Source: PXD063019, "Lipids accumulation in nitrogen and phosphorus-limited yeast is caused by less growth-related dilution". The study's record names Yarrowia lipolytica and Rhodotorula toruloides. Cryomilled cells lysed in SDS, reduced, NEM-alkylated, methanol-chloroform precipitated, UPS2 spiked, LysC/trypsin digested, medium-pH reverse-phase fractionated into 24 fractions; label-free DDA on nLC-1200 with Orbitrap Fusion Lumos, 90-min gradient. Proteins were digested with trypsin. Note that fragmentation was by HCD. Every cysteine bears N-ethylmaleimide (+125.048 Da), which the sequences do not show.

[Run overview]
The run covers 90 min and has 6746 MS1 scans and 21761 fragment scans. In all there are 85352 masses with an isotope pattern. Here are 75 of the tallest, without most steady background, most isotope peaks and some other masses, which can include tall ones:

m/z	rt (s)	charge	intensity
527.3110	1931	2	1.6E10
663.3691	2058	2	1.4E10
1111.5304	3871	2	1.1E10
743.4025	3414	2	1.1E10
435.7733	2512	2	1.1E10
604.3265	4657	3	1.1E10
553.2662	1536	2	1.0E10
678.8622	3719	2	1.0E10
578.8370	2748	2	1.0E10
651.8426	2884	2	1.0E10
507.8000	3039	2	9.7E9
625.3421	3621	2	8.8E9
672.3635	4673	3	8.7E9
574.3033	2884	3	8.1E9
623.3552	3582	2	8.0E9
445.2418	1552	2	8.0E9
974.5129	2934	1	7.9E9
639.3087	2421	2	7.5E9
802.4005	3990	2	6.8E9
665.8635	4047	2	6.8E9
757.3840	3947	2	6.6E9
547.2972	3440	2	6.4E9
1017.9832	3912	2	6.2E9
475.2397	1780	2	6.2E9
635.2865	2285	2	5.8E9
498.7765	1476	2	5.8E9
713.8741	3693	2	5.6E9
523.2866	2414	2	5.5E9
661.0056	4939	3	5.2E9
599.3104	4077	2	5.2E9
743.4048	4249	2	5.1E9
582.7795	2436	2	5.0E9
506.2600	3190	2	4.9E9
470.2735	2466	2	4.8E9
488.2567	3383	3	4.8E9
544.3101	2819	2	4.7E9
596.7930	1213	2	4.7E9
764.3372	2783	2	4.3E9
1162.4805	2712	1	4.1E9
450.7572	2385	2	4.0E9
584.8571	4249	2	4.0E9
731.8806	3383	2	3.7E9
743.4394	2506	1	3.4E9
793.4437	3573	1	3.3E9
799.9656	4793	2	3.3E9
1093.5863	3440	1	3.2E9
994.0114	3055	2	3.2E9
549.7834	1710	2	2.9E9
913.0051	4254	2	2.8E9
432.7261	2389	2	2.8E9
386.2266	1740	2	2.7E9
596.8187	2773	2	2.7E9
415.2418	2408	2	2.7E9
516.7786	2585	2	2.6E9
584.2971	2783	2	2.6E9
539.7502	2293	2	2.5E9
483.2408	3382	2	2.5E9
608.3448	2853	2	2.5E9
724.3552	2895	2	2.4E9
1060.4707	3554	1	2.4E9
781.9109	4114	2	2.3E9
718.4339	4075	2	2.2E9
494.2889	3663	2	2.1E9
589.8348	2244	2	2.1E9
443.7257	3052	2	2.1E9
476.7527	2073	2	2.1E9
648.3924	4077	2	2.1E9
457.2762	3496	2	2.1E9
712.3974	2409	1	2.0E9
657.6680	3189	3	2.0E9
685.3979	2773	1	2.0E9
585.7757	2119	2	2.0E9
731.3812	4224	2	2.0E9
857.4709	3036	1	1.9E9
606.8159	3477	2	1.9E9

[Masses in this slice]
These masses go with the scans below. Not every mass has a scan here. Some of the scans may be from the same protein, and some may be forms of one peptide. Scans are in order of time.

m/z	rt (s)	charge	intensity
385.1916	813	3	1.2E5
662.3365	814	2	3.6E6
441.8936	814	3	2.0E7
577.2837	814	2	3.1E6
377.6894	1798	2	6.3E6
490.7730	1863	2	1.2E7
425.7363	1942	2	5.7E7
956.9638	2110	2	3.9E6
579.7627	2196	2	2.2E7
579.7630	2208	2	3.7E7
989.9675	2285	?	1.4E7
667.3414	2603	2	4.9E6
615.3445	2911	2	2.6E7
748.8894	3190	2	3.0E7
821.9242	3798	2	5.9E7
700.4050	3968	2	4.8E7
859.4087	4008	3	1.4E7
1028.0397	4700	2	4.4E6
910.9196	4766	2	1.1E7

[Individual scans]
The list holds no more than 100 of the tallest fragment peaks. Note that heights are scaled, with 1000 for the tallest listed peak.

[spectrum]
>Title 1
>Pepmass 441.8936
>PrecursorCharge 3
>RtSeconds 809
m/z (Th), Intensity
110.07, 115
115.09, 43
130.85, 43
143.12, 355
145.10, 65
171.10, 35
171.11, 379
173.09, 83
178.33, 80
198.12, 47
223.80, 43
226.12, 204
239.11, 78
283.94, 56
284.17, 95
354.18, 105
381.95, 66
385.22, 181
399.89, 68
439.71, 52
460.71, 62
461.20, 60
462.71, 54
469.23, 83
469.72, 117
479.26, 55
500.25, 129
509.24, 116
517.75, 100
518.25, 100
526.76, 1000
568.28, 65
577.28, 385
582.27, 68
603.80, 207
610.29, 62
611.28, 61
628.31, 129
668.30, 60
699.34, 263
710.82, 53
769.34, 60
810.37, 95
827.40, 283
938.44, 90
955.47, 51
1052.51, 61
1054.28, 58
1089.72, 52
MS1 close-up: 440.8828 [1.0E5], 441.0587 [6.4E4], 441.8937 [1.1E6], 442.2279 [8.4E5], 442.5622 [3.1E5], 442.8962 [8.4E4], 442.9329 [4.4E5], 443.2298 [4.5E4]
Possible sequences: {"VATPQQAQDTHK": "almost certain"}
Protein: Triosephosphate isomerase (AAT19DRAFT_9300, A0A2T0A1U1)
Ion assignments: imm. H = 110.07, a2 = 143.12, internal-AT-CO = 145.10, b2 = 171.11, internal-AT = 173.09, internal-PQ-CO = 198.12, internal-PQ = 226.12, internal-TH = 239.11, y2 = 284.17, internal-PQQ = 354.18, y3 = 385.22, y8-H2O++ = 469.23, y8-NH3++ = 469.72, b5-H2O = 479.26, y4 = 500.25, y9-H2O++ = 517.75, y9-NH3++ = 518.25, y9++ = 526.76, y10-H2O++ = 568.28, y10++ = 577.28, y11-H2O++ = 603.80, y5-H2O = 610.29, y5-NH3 = 611.28, y5 = 628.31, internal-PQQAQD = 668.30, y6 = 699.34, y7-NH3 = 810.37, y7 = 827.40, y8-NH3 = 938.44, y8 = 955.47, y9 = 1052.51

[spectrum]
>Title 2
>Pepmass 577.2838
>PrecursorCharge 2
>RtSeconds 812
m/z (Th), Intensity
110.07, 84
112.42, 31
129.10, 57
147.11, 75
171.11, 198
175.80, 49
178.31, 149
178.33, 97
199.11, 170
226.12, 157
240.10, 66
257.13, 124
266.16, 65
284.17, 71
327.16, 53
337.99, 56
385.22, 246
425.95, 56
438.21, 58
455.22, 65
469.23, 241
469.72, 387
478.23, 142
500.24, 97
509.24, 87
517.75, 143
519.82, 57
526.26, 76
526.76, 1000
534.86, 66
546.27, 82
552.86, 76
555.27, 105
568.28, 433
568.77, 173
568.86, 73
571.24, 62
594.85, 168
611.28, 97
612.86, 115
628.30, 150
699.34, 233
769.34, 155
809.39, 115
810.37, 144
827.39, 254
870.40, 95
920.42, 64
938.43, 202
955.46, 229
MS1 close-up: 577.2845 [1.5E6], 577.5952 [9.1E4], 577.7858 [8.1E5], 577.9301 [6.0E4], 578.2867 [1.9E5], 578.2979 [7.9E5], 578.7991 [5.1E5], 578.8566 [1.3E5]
Compared with scan 1, this peptide measures about 170.11 Da lighter. The two peak together, so the shorter may have broken off the longer in the ion source. Shared peaks include scan 1's y2, y3, y4, y5, y6, y7, y8 and y9++.
Possible sequences: {"TPQQAQDTHK": "almost certain"}
Protein: Triosephosphate isomerase (AAT19DRAFT_9300, A0A2T0A1U1)
Ion assignments: imm. H = 110.07, y1-H2O = 129.10, y1 = 147.11, a2 = 171.11, b2 = 199.11, internal-PQ = 226.12, y2-H2O = 266.16, y2 = 284.17, b3 = 327.16, y3 = 385.22, b4 = 455.22, y8-H2O++ = 469.23, y8-NH3++ = 469.72, y8++ = 478.23, y4 = 500.24, y9-H2O++ = 517.75, b5 = 526.26, y9++ = 526.76, precursor-H2O++ = 568.28, precursor-NH3++ = 568.77, y5-NH3 = 611.28, y5 = 628.30, y6 = 699.34, b7 = 769.34, y7-H2O = 809.39, y7-NH3 = 810.37, y7 = 827.39, b8 = 870.40, y8-NH3 = 938.43, y8 = 955.46

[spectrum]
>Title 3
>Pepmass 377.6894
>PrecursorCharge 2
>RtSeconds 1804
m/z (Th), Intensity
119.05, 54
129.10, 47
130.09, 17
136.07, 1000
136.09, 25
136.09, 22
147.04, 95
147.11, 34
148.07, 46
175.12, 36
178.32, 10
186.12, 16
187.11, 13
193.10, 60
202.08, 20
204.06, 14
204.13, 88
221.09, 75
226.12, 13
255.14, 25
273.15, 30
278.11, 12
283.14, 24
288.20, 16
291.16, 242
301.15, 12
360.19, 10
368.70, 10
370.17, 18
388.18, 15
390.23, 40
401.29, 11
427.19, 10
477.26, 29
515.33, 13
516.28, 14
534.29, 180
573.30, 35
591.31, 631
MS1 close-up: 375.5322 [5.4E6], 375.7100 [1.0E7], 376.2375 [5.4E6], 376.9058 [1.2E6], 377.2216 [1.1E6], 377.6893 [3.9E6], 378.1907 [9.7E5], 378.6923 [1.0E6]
Possible sequences: {"YGGSVSGK": "almost certain"}
Protein: Triosephosphate isomerase (AAT19DRAFT_9300, A0A2T0A1U1)
Ion assignments: y1-H2O = 129.10, y1-NH3 = 130.09, imm. Y = 136.07, y1 = 147.11, y2-H2O = 186.12, y2-NH3 = 187.11, a2 = 193.10, internal-GGS = 202.08, y2 = 204.13, b2 = 221.09, y3-H2O = 273.15, b3 = 278.11, y3 = 291.16, internal-GGSV = 301.15, y4 = 390.23, y5 = 477.26, y6-H2O = 516.28, y6 = 534.29, y7-H2O = 573.30, y7 = 591.31

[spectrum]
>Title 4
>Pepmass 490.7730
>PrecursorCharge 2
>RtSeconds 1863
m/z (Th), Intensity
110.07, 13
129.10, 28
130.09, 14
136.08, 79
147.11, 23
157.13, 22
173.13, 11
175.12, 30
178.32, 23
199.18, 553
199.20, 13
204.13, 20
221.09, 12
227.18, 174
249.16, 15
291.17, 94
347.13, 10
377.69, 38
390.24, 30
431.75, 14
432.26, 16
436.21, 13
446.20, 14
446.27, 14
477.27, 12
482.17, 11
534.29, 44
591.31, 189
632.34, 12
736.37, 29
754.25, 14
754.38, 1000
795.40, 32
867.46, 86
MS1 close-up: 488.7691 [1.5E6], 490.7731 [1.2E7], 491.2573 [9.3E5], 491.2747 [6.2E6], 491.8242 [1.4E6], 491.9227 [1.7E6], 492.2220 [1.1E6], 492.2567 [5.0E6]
Against scan 3, the neutral mass is about 226.17 Da heavier. The peaks in common include that scan's y1, y2, y3, y5 and y6.
Possible sequences: {"IIYGGSVSGK": "almost certain"}
Protein: Triosephosphate isomerase (AAT19DRAFT_9300, A0A2T0A1U1)
Ion assignments: y1-H2O = 129.10, y1-NH3 = 130.09, imm. Y = 136.08, y1 = 147.11, a2 = 199.18, y2 = 204.13, internal-YG = 221.09, b2 = 227.18, y3 = 291.17, y8++ = 377.69, b3 = 390.24, y5 = 477.27, y6 = 534.29, b6 = 591.31, y8-H2O = 736.37, y8 = 754.38, y9 = 867.46

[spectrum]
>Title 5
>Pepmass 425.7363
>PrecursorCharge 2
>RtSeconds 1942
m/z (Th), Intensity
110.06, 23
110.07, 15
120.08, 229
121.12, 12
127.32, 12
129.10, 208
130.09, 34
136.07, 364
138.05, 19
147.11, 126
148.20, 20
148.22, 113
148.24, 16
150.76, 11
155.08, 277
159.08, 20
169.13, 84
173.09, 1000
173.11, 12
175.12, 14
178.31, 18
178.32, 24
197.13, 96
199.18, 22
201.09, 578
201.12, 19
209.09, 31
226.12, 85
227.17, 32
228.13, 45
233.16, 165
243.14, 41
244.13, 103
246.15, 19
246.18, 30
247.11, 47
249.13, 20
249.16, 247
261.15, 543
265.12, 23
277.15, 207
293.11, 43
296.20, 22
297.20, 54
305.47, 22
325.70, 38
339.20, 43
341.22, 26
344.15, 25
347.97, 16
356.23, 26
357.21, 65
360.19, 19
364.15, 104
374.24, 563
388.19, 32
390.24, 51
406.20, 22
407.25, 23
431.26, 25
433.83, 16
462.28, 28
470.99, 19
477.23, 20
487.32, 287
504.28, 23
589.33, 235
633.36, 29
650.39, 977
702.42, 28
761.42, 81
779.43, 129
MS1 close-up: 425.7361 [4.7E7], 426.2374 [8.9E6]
Possible sequences: {"AEYILNK": "almost certain"}
Protein: Probable acetate kinase (FGENESH: predicted gene_3.561, A0A0K3C947)
Ion assignments: y1-H2O = 129.10, y1-NH3 = 130.09, imm. Y = 136.07, y1 = 147.11, a2 = 173.09, internal-IL-CO = 199.18, b2 = 201.09, internal-IL = 227.17, internal-LN = 228.13, y2-H2O = 243.14, y2-NH3 = 244.13, internal-YI-CO = 249.16, y2 = 261.15, internal-EY-CO = 265.12, internal-YI = 277.15, internal-EY = 293.11, y5++ = 325.70, internal-ILN = 341.22, y3-H2O = 356.23, y3-NH3 = 357.21, b3 = 364.15, y3 = 374.24, internal-EYI-H2O = 388.19, internal-YIL = 390.24, internal-EYI = 406.20, b4 = 477.23, y4 = 487.32, internal-YILN = 504.28, y5-NH3 = 633.36, y5 = 650.39, y6-H2O = 761.42, y6 = 779.43

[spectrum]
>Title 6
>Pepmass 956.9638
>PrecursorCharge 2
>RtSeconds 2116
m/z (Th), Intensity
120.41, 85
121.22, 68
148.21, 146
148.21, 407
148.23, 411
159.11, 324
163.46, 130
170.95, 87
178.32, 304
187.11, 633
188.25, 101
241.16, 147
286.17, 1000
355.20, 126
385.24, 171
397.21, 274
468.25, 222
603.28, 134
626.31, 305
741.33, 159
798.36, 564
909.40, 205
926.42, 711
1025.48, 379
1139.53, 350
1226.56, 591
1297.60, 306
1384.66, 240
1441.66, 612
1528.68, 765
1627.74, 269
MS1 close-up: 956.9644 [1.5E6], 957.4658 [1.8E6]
Possible sequences: {"SVVVSGSASNVQGDSAASYK": "almost certain"}
Protein: Probable acetate kinase (FGENESH: predicted gene_3.561, A0A0K3C947)
Ion assignments: a2 = 159.11, b2 = 187.11, b3 = 286.17, b4 = 385.24, y3 = 397.21, y4 = 468.25, y6 = 626.31, y7 = 741.33, y8 = 798.36, y9-NH3 = 909.40, y9 = 926.42, y10 = 1025.48, y11 = 1139.53, y12 = 1226.56, y13 = 1297.60, y15 = 1441.66, y16 = 1528.68, y17 = 1627.74

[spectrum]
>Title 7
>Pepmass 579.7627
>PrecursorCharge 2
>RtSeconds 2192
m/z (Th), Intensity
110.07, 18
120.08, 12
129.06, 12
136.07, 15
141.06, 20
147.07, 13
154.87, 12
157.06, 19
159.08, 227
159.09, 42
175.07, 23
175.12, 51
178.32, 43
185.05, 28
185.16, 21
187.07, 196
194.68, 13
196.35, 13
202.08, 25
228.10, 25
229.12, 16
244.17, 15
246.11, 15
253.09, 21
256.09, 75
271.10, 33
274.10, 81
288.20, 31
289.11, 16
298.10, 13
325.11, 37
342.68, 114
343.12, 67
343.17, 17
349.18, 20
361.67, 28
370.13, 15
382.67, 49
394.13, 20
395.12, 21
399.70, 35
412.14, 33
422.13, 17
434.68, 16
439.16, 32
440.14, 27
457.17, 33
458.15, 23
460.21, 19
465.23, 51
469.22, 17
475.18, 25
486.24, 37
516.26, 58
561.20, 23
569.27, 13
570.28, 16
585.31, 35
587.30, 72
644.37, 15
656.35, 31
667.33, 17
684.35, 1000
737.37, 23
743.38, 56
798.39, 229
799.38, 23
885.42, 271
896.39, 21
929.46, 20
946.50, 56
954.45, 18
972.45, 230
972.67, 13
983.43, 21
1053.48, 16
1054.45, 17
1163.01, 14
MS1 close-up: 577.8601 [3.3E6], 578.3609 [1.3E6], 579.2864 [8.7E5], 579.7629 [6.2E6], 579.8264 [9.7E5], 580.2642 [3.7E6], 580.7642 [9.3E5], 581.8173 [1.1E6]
Possible sequences: {"DASSNPACIR": "almost certain"}
Protein: Proteophosphoglycan 5 (FGENESH: predicted gene_5.494, A0A0K3CDU3)
Ion assignments: internal-SS-H2O = 157.06, a2 = 159.08, internal-SS = 175.07, y1 = 175.12, b2 = 187.07, internal-SN = 202.08, a3 = 246.11, b3-H2O = 256.09, internal-SSN-H2O = 271.10, b3 = 274.10, y2 = 288.20, internal-SSN = 289.11, y5++ = 342.68, b4-H2O = 343.12, y6++ = 399.70, b5-H2O = 457.17, b5-NH3 = 458.15, b5 = 475.18, y3 = 516.26, y4 = 587.30, y5-NH3 = 667.33, y5 = 684.35, y6 = 798.39, y7 = 885.42, y8-H2O = 954.45, y8 = 972.45
Likely co-fragmented peptide: LDWSAVHSSR (2+, m/z 579.29): b2 = 229.12, y3 = 349.18, y4 = 486.24, y5 = 585.31, y7 = 743.38

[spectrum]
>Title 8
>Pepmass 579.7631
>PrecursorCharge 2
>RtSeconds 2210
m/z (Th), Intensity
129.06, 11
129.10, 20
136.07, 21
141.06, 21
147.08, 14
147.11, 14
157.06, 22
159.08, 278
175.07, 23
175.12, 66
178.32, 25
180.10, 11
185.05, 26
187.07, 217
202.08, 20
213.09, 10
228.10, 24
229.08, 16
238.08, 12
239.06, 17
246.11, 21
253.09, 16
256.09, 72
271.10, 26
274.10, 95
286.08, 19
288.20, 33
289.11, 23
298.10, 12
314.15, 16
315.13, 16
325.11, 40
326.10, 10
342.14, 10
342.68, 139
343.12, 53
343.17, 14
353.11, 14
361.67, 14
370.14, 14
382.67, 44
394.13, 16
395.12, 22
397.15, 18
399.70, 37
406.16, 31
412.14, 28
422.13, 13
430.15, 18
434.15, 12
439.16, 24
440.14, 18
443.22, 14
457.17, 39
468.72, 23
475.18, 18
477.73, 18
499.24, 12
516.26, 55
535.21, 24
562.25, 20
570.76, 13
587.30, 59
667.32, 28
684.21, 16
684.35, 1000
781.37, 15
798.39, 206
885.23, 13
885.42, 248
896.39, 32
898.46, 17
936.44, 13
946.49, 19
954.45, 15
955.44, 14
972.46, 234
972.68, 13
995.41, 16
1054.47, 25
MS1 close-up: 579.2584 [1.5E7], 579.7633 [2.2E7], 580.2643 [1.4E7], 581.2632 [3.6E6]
Same precursor as scan 7 and at about the same time. Recurring here: that scan's y3, y4, y5, y5++, y6, y6++, y7 and y8.
Possible sequences: {"DASSNPACIR": "almost certain"}
Protein: Proteophosphoglycan 5 (FGENESH: predicted gene_5.494, A0A0K3CDU3)
Ion assignments: internal-SS-CO = 147.08, internal-SS-H2O = 157.06, a2 = 159.08, internal-SS = 175.07, y1 = 175.12, b2 = 187.07, internal-SN = 202.08, a3 = 246.11, b3-H2O = 256.09, internal-SSN-H2O = 271.10, b3 = 274.10, y2 = 288.20, internal-SSN = 289.11, y5++ = 342.68, b4-H2O = 343.12, internal-PAC = 397.15, y6++ = 399.70, b5-H2O = 457.17, b5 = 475.18, y8-H2O++ = 477.73, y3-NH3 = 499.24, y3 = 516.26, precursor-H2O++ = 570.76, y4 = 587.30, y5-NH3 = 667.32, y5 = 684.35, y6-NH3 = 781.37, y6 = 798.39, y7 = 885.42, y8-H2O = 954.45, y8-NH3 = 955.44, y8 = 972.46

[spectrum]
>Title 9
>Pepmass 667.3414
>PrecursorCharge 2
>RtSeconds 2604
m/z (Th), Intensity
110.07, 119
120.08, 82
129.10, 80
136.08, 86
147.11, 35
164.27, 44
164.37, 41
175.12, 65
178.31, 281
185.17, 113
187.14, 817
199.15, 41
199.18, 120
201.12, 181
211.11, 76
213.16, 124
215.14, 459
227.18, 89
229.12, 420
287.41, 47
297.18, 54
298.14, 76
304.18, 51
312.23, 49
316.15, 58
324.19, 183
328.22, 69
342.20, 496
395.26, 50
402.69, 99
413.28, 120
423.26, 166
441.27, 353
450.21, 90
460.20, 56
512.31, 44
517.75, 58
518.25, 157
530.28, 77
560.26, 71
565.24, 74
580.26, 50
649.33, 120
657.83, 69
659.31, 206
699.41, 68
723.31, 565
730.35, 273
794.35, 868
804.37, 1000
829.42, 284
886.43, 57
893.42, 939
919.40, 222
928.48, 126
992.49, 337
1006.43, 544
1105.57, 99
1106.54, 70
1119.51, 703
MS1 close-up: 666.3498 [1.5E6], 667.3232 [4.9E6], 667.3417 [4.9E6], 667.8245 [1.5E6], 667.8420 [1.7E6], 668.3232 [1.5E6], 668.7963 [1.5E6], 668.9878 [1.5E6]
Possible sequences: {"EVLVVAGTDAGM(ox)R": "almost certain"}
Protein: Proteasome assembly chaperone 2 (Rt10032_c11g4443, A0A511KKM8)
Ion assignments: y1 = 175.12, a2 = 201.12, b2-H2O = 211.11, b2 = 229.12, internal-VLV = 312.23, b3-H2O = 324.19, b3 = 342.20, a4 = 413.28, b4-H2O = 423.26, b4 = 441.27, y4 = 450.21, y5 = 565.24, y7-CH4SO = 659.31, y7 = 723.31, y8-CH4SO = 730.35, y8 = 794.35, y9-CH4SO = 829.42, y9 = 893.42, y10 = 992.49, y11 = 1105.57
Likely co-fragmented peptide: TILSDPNAEMSR (2+, m/z 667.32): b2 = 215.14, b3 = 328.22, b5 = 530.28, y7 = 804.37, y8 = 919.40, y9 = 1006.43, y10 = 1119.51

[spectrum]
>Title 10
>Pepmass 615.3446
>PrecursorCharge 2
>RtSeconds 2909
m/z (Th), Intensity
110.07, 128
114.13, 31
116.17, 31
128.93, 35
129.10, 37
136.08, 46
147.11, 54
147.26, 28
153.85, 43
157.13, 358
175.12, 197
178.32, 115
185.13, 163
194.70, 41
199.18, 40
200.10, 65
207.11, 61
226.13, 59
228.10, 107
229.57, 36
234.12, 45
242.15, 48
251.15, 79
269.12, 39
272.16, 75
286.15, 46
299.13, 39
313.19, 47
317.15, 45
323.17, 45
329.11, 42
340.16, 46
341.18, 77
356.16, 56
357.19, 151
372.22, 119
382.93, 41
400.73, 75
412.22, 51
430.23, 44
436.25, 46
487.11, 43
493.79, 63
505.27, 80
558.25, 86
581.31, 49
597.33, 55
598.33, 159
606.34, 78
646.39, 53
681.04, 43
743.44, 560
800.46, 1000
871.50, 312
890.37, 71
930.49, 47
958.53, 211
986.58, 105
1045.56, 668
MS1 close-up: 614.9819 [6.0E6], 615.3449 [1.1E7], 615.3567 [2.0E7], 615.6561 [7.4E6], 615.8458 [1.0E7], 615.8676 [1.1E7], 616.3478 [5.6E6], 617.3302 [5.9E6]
Possible sequences: {"ALSSAGPSSLALR": "almost certain"}
Protein: Voltage gated chloride channel domain-containing protein (AAT19DRAFT_11801, A0A2S9ZVK7)
Ion assignments: a2 = 157.13, y1 = 175.12, b2 = 185.13, b3 = 272.16, b4-H2O = 341.18, y7++ = 372.22, y8++ = 400.73, b5-H2O = 412.22, b5 = 430.23, y9++ = 436.25, precursor-H2O++ = 606.34, y6 = 646.39, y7 = 743.44, y8 = 800.46, y9 = 871.50, y10 = 958.53, y11 = 1045.56

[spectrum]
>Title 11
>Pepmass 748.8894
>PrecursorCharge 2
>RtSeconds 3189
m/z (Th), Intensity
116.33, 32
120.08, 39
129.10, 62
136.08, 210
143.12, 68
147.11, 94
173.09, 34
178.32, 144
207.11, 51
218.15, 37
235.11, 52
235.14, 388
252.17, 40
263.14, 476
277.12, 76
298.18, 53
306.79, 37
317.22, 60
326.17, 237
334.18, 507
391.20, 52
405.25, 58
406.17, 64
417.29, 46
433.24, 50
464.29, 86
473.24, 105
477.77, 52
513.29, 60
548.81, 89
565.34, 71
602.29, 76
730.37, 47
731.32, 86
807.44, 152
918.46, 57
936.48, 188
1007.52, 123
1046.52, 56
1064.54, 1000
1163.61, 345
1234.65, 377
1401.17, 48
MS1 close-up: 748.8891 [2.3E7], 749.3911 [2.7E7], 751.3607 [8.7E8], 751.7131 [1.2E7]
Possible sequences: none found

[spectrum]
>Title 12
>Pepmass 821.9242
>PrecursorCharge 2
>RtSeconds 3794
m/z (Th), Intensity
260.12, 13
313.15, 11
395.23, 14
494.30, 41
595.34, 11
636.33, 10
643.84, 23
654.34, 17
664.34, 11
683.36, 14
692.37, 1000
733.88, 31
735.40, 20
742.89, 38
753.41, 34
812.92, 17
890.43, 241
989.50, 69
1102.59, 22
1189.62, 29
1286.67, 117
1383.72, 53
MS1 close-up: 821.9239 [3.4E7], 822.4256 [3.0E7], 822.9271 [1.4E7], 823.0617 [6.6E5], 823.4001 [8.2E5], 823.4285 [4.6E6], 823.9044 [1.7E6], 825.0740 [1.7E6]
Possible sequences: {"SATPPSLVPETFGPSR": "almost certain"}
Protein: tRNA pseudouridine synthase 1 (FGENESH: predicted gene_9.132, A0A0K3CKG4)
Ion assignments: b3 = 260.12, internal-PPSL = 395.23, internal-PPSLV = 494.30, b7-H2O = 636.33, y12++ = 643.84, b7 = 654.34, y6 = 664.34, y13-H2O++ = 683.36, y13++ = 692.37, y14-H2O++ = 733.88, b8-H2O = 735.40, y14++ = 742.89, b8 = 753.41, precursor-H2O++ = 812.92, y8 = 890.43, y9 = 989.50, y10 = 1102.59, y11 = 1189.62, y12 = 1286.67, y13 = 1383.72

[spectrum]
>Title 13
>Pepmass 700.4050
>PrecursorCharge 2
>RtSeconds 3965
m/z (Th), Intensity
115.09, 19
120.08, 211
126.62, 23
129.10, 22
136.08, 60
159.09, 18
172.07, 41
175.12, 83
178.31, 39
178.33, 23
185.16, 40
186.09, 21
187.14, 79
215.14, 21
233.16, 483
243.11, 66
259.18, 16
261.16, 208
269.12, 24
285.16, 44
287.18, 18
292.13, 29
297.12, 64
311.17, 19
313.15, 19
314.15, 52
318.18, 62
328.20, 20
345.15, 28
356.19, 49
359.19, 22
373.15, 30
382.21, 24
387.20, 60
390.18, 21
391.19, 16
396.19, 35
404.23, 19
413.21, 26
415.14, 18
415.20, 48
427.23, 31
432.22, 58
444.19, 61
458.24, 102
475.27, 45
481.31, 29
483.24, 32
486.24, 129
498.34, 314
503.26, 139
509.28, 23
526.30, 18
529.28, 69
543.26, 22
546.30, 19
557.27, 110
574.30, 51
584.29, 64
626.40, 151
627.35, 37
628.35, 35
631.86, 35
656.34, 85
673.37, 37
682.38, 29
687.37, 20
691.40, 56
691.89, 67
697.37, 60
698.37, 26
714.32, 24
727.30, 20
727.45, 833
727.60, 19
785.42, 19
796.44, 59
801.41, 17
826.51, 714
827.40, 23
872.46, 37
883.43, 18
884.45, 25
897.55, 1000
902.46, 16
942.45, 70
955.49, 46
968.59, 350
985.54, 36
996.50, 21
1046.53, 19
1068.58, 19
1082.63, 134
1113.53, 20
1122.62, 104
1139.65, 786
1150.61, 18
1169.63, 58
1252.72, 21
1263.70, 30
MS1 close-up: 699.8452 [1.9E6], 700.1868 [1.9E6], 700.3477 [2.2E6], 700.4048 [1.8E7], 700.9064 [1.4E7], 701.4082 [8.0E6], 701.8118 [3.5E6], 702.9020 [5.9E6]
Possible sequences: {"FLGNAAVTQPLLR": "almost certain"}
Protein: Proteophosphoglycan 5 (FGENESH: predicted gene_5.494, A0A0K3CDU3)
Ion assignments: imm. F = 120.08, internal-GN = 172.07, y1 = 175.12, internal-NA = 186.09, a2 = 233.16, internal-GNA = 243.11, b2 = 261.16, internal-LGN = 285.16, internal-GNAA = 314.15, b3 = 318.18, internal-LGNA = 356.19, b4-NH3 = 415.20, b4 = 432.22, a5 = 475.27, y4-NH3 = 481.31, b5-NH3 = 486.24, y4 = 498.34, b5 = 503.26, b6-NH3 = 557.27, b6 = 574.30, y5 = 626.40, b7-NH3 = 656.34, b7 = 673.37, precursor-H2O++ = 691.40, precursor-NH3++ = 691.89, y6 = 727.45, y7 = 826.51, y8 = 897.55, b9 = 902.46, y9 = 968.59, y10 = 1082.63, y11-NH3 = 1122.62, y11 = 1139.65

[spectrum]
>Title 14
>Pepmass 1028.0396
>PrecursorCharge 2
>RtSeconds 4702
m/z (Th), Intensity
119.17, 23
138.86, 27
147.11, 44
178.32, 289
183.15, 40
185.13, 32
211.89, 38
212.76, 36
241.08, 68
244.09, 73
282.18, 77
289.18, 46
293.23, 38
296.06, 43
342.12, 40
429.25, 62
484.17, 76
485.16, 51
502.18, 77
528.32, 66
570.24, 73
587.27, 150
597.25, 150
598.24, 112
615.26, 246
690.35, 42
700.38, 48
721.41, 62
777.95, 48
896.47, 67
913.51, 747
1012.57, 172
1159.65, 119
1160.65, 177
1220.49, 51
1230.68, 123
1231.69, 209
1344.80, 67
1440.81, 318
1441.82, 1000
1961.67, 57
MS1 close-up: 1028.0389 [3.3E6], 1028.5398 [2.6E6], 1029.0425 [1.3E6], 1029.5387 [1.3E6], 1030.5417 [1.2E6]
Possible sequences: {"EEENLPIAFVPGGQATLAAK": "highly likely"}
Protein: Uncharacterized protein (AAT19DRAFT_12483, A0A2T0AGF1)
Ion assignments: y1 = 147.11, b2-H2O = 241.08, internal-EN = 244.09, internal-PIA = 282.18, y3 = 289.18, internal-PIAF = 429.25, b4-H2O = 484.17, b4 = 502.18, internal-PIAFV = 528.32, b5-H2O = 597.25, b5-NH3 = 598.24, b5 = 615.26, y10-NH3 = 896.47, y10 = 913.51, y11 = 1012.57, y12 = 1159.65, y13 = 1230.68, y15 = 1440.81

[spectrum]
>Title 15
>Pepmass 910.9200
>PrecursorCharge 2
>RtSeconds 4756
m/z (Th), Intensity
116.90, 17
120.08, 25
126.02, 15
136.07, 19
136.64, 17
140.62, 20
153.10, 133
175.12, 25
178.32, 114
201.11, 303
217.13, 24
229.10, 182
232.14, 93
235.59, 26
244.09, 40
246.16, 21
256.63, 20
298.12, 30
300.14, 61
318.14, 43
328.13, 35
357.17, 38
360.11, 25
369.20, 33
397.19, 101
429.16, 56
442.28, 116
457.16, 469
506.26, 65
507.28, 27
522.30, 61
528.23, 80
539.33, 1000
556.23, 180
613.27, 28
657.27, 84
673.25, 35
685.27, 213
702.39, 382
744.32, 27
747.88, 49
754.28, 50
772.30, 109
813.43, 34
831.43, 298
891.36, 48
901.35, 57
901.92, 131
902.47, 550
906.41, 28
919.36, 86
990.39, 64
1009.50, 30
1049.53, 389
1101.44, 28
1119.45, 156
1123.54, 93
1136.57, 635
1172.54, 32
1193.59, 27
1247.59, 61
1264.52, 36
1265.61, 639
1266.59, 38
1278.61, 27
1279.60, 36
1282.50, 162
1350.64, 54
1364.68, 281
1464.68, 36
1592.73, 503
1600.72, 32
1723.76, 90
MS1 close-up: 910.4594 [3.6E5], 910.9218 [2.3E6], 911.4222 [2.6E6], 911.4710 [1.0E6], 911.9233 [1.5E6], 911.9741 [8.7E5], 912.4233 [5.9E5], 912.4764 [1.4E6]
Possible sequences: unknown

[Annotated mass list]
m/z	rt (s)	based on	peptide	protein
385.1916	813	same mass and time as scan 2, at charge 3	TPQQAQDTHK	Triosephosphate isomerase (A0A2T0A1U1)
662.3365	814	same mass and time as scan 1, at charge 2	VATPQQAQDTHK	Triosephosphate isomerase (A0A2T0A1U1)
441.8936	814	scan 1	VATPQQAQDTHK	Triosephosphate isomerase (A0A2T0A1U1)
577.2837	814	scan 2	TPQQAQDTHK	Triosephosphate isomerase (A0A2T0A1U1)
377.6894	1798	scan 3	YGGSVSGK	Triosephosphate isomerase (A0A2T0A1U1)
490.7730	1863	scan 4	IIYGGSVSGK	Triosephosphate isomerase (A0A2T0A1U1)
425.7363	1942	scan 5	AEYILNK	Probable acetate kinase (A0A0K3C947)
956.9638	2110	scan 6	SVVVSGSASNVQGDSAASYK	Probable acetate kinase (A0A0K3C947)
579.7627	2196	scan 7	DASSNPACIR	Proteophosphoglycan 5 (A0A0K3CDU3)
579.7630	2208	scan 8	DASSNPACIR	Proteophosphoglycan 5 (A0A0K3CDU3)
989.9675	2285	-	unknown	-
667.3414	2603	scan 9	EVLVVAGTDAGM(ox)R	Proteasome assembly chaperone 2 (A0A511KKM8)
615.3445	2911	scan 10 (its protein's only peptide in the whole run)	ALSSAGPSSLALR	Voltage gated chloride channel domain-containing protein (A0A2S9ZVK7) (rests on one peptide)
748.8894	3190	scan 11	unknown	-
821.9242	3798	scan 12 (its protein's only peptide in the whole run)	SATPPSLVPETFGPSR	tRNA pseudouridine synthase 1 (A0A0K3CKG4) (rests on one peptide)
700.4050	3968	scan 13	FLGNAAVTQPLLR	Proteophosphoglycan 5 (A0A0K3CDU3)
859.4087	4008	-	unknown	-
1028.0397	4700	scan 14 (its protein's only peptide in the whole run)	EEENLPIAFVPGGQATLAAK	Uncharacterized protein (A0A2T0AGF1) (rests on one peptide)
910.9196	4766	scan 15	unknown	-

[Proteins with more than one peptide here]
- Scans 1, 2, 3 and 4: 4 peptides of Triosephosphate isomerase (AAT19DRAFT_9300, A0A2T0A1U1). These scans cover residues 177-188 and 208-217 of its 259 residues.
- Scans 5 and 6: 2 peptides of Probable acetate kinase (FGENESH: predicted gene_3.561, A0A0K3C947). These scans cover residues 27-46 and 286-292 of its 445 residues.
- Scans 7, 8 and 13: 2 peptides of Proteophosphoglycan 5 (FGENESH: predicted gene_5.494, A0A0K3CDU3). These scans cover residues 232-244 and 304-313 of its 704 residues.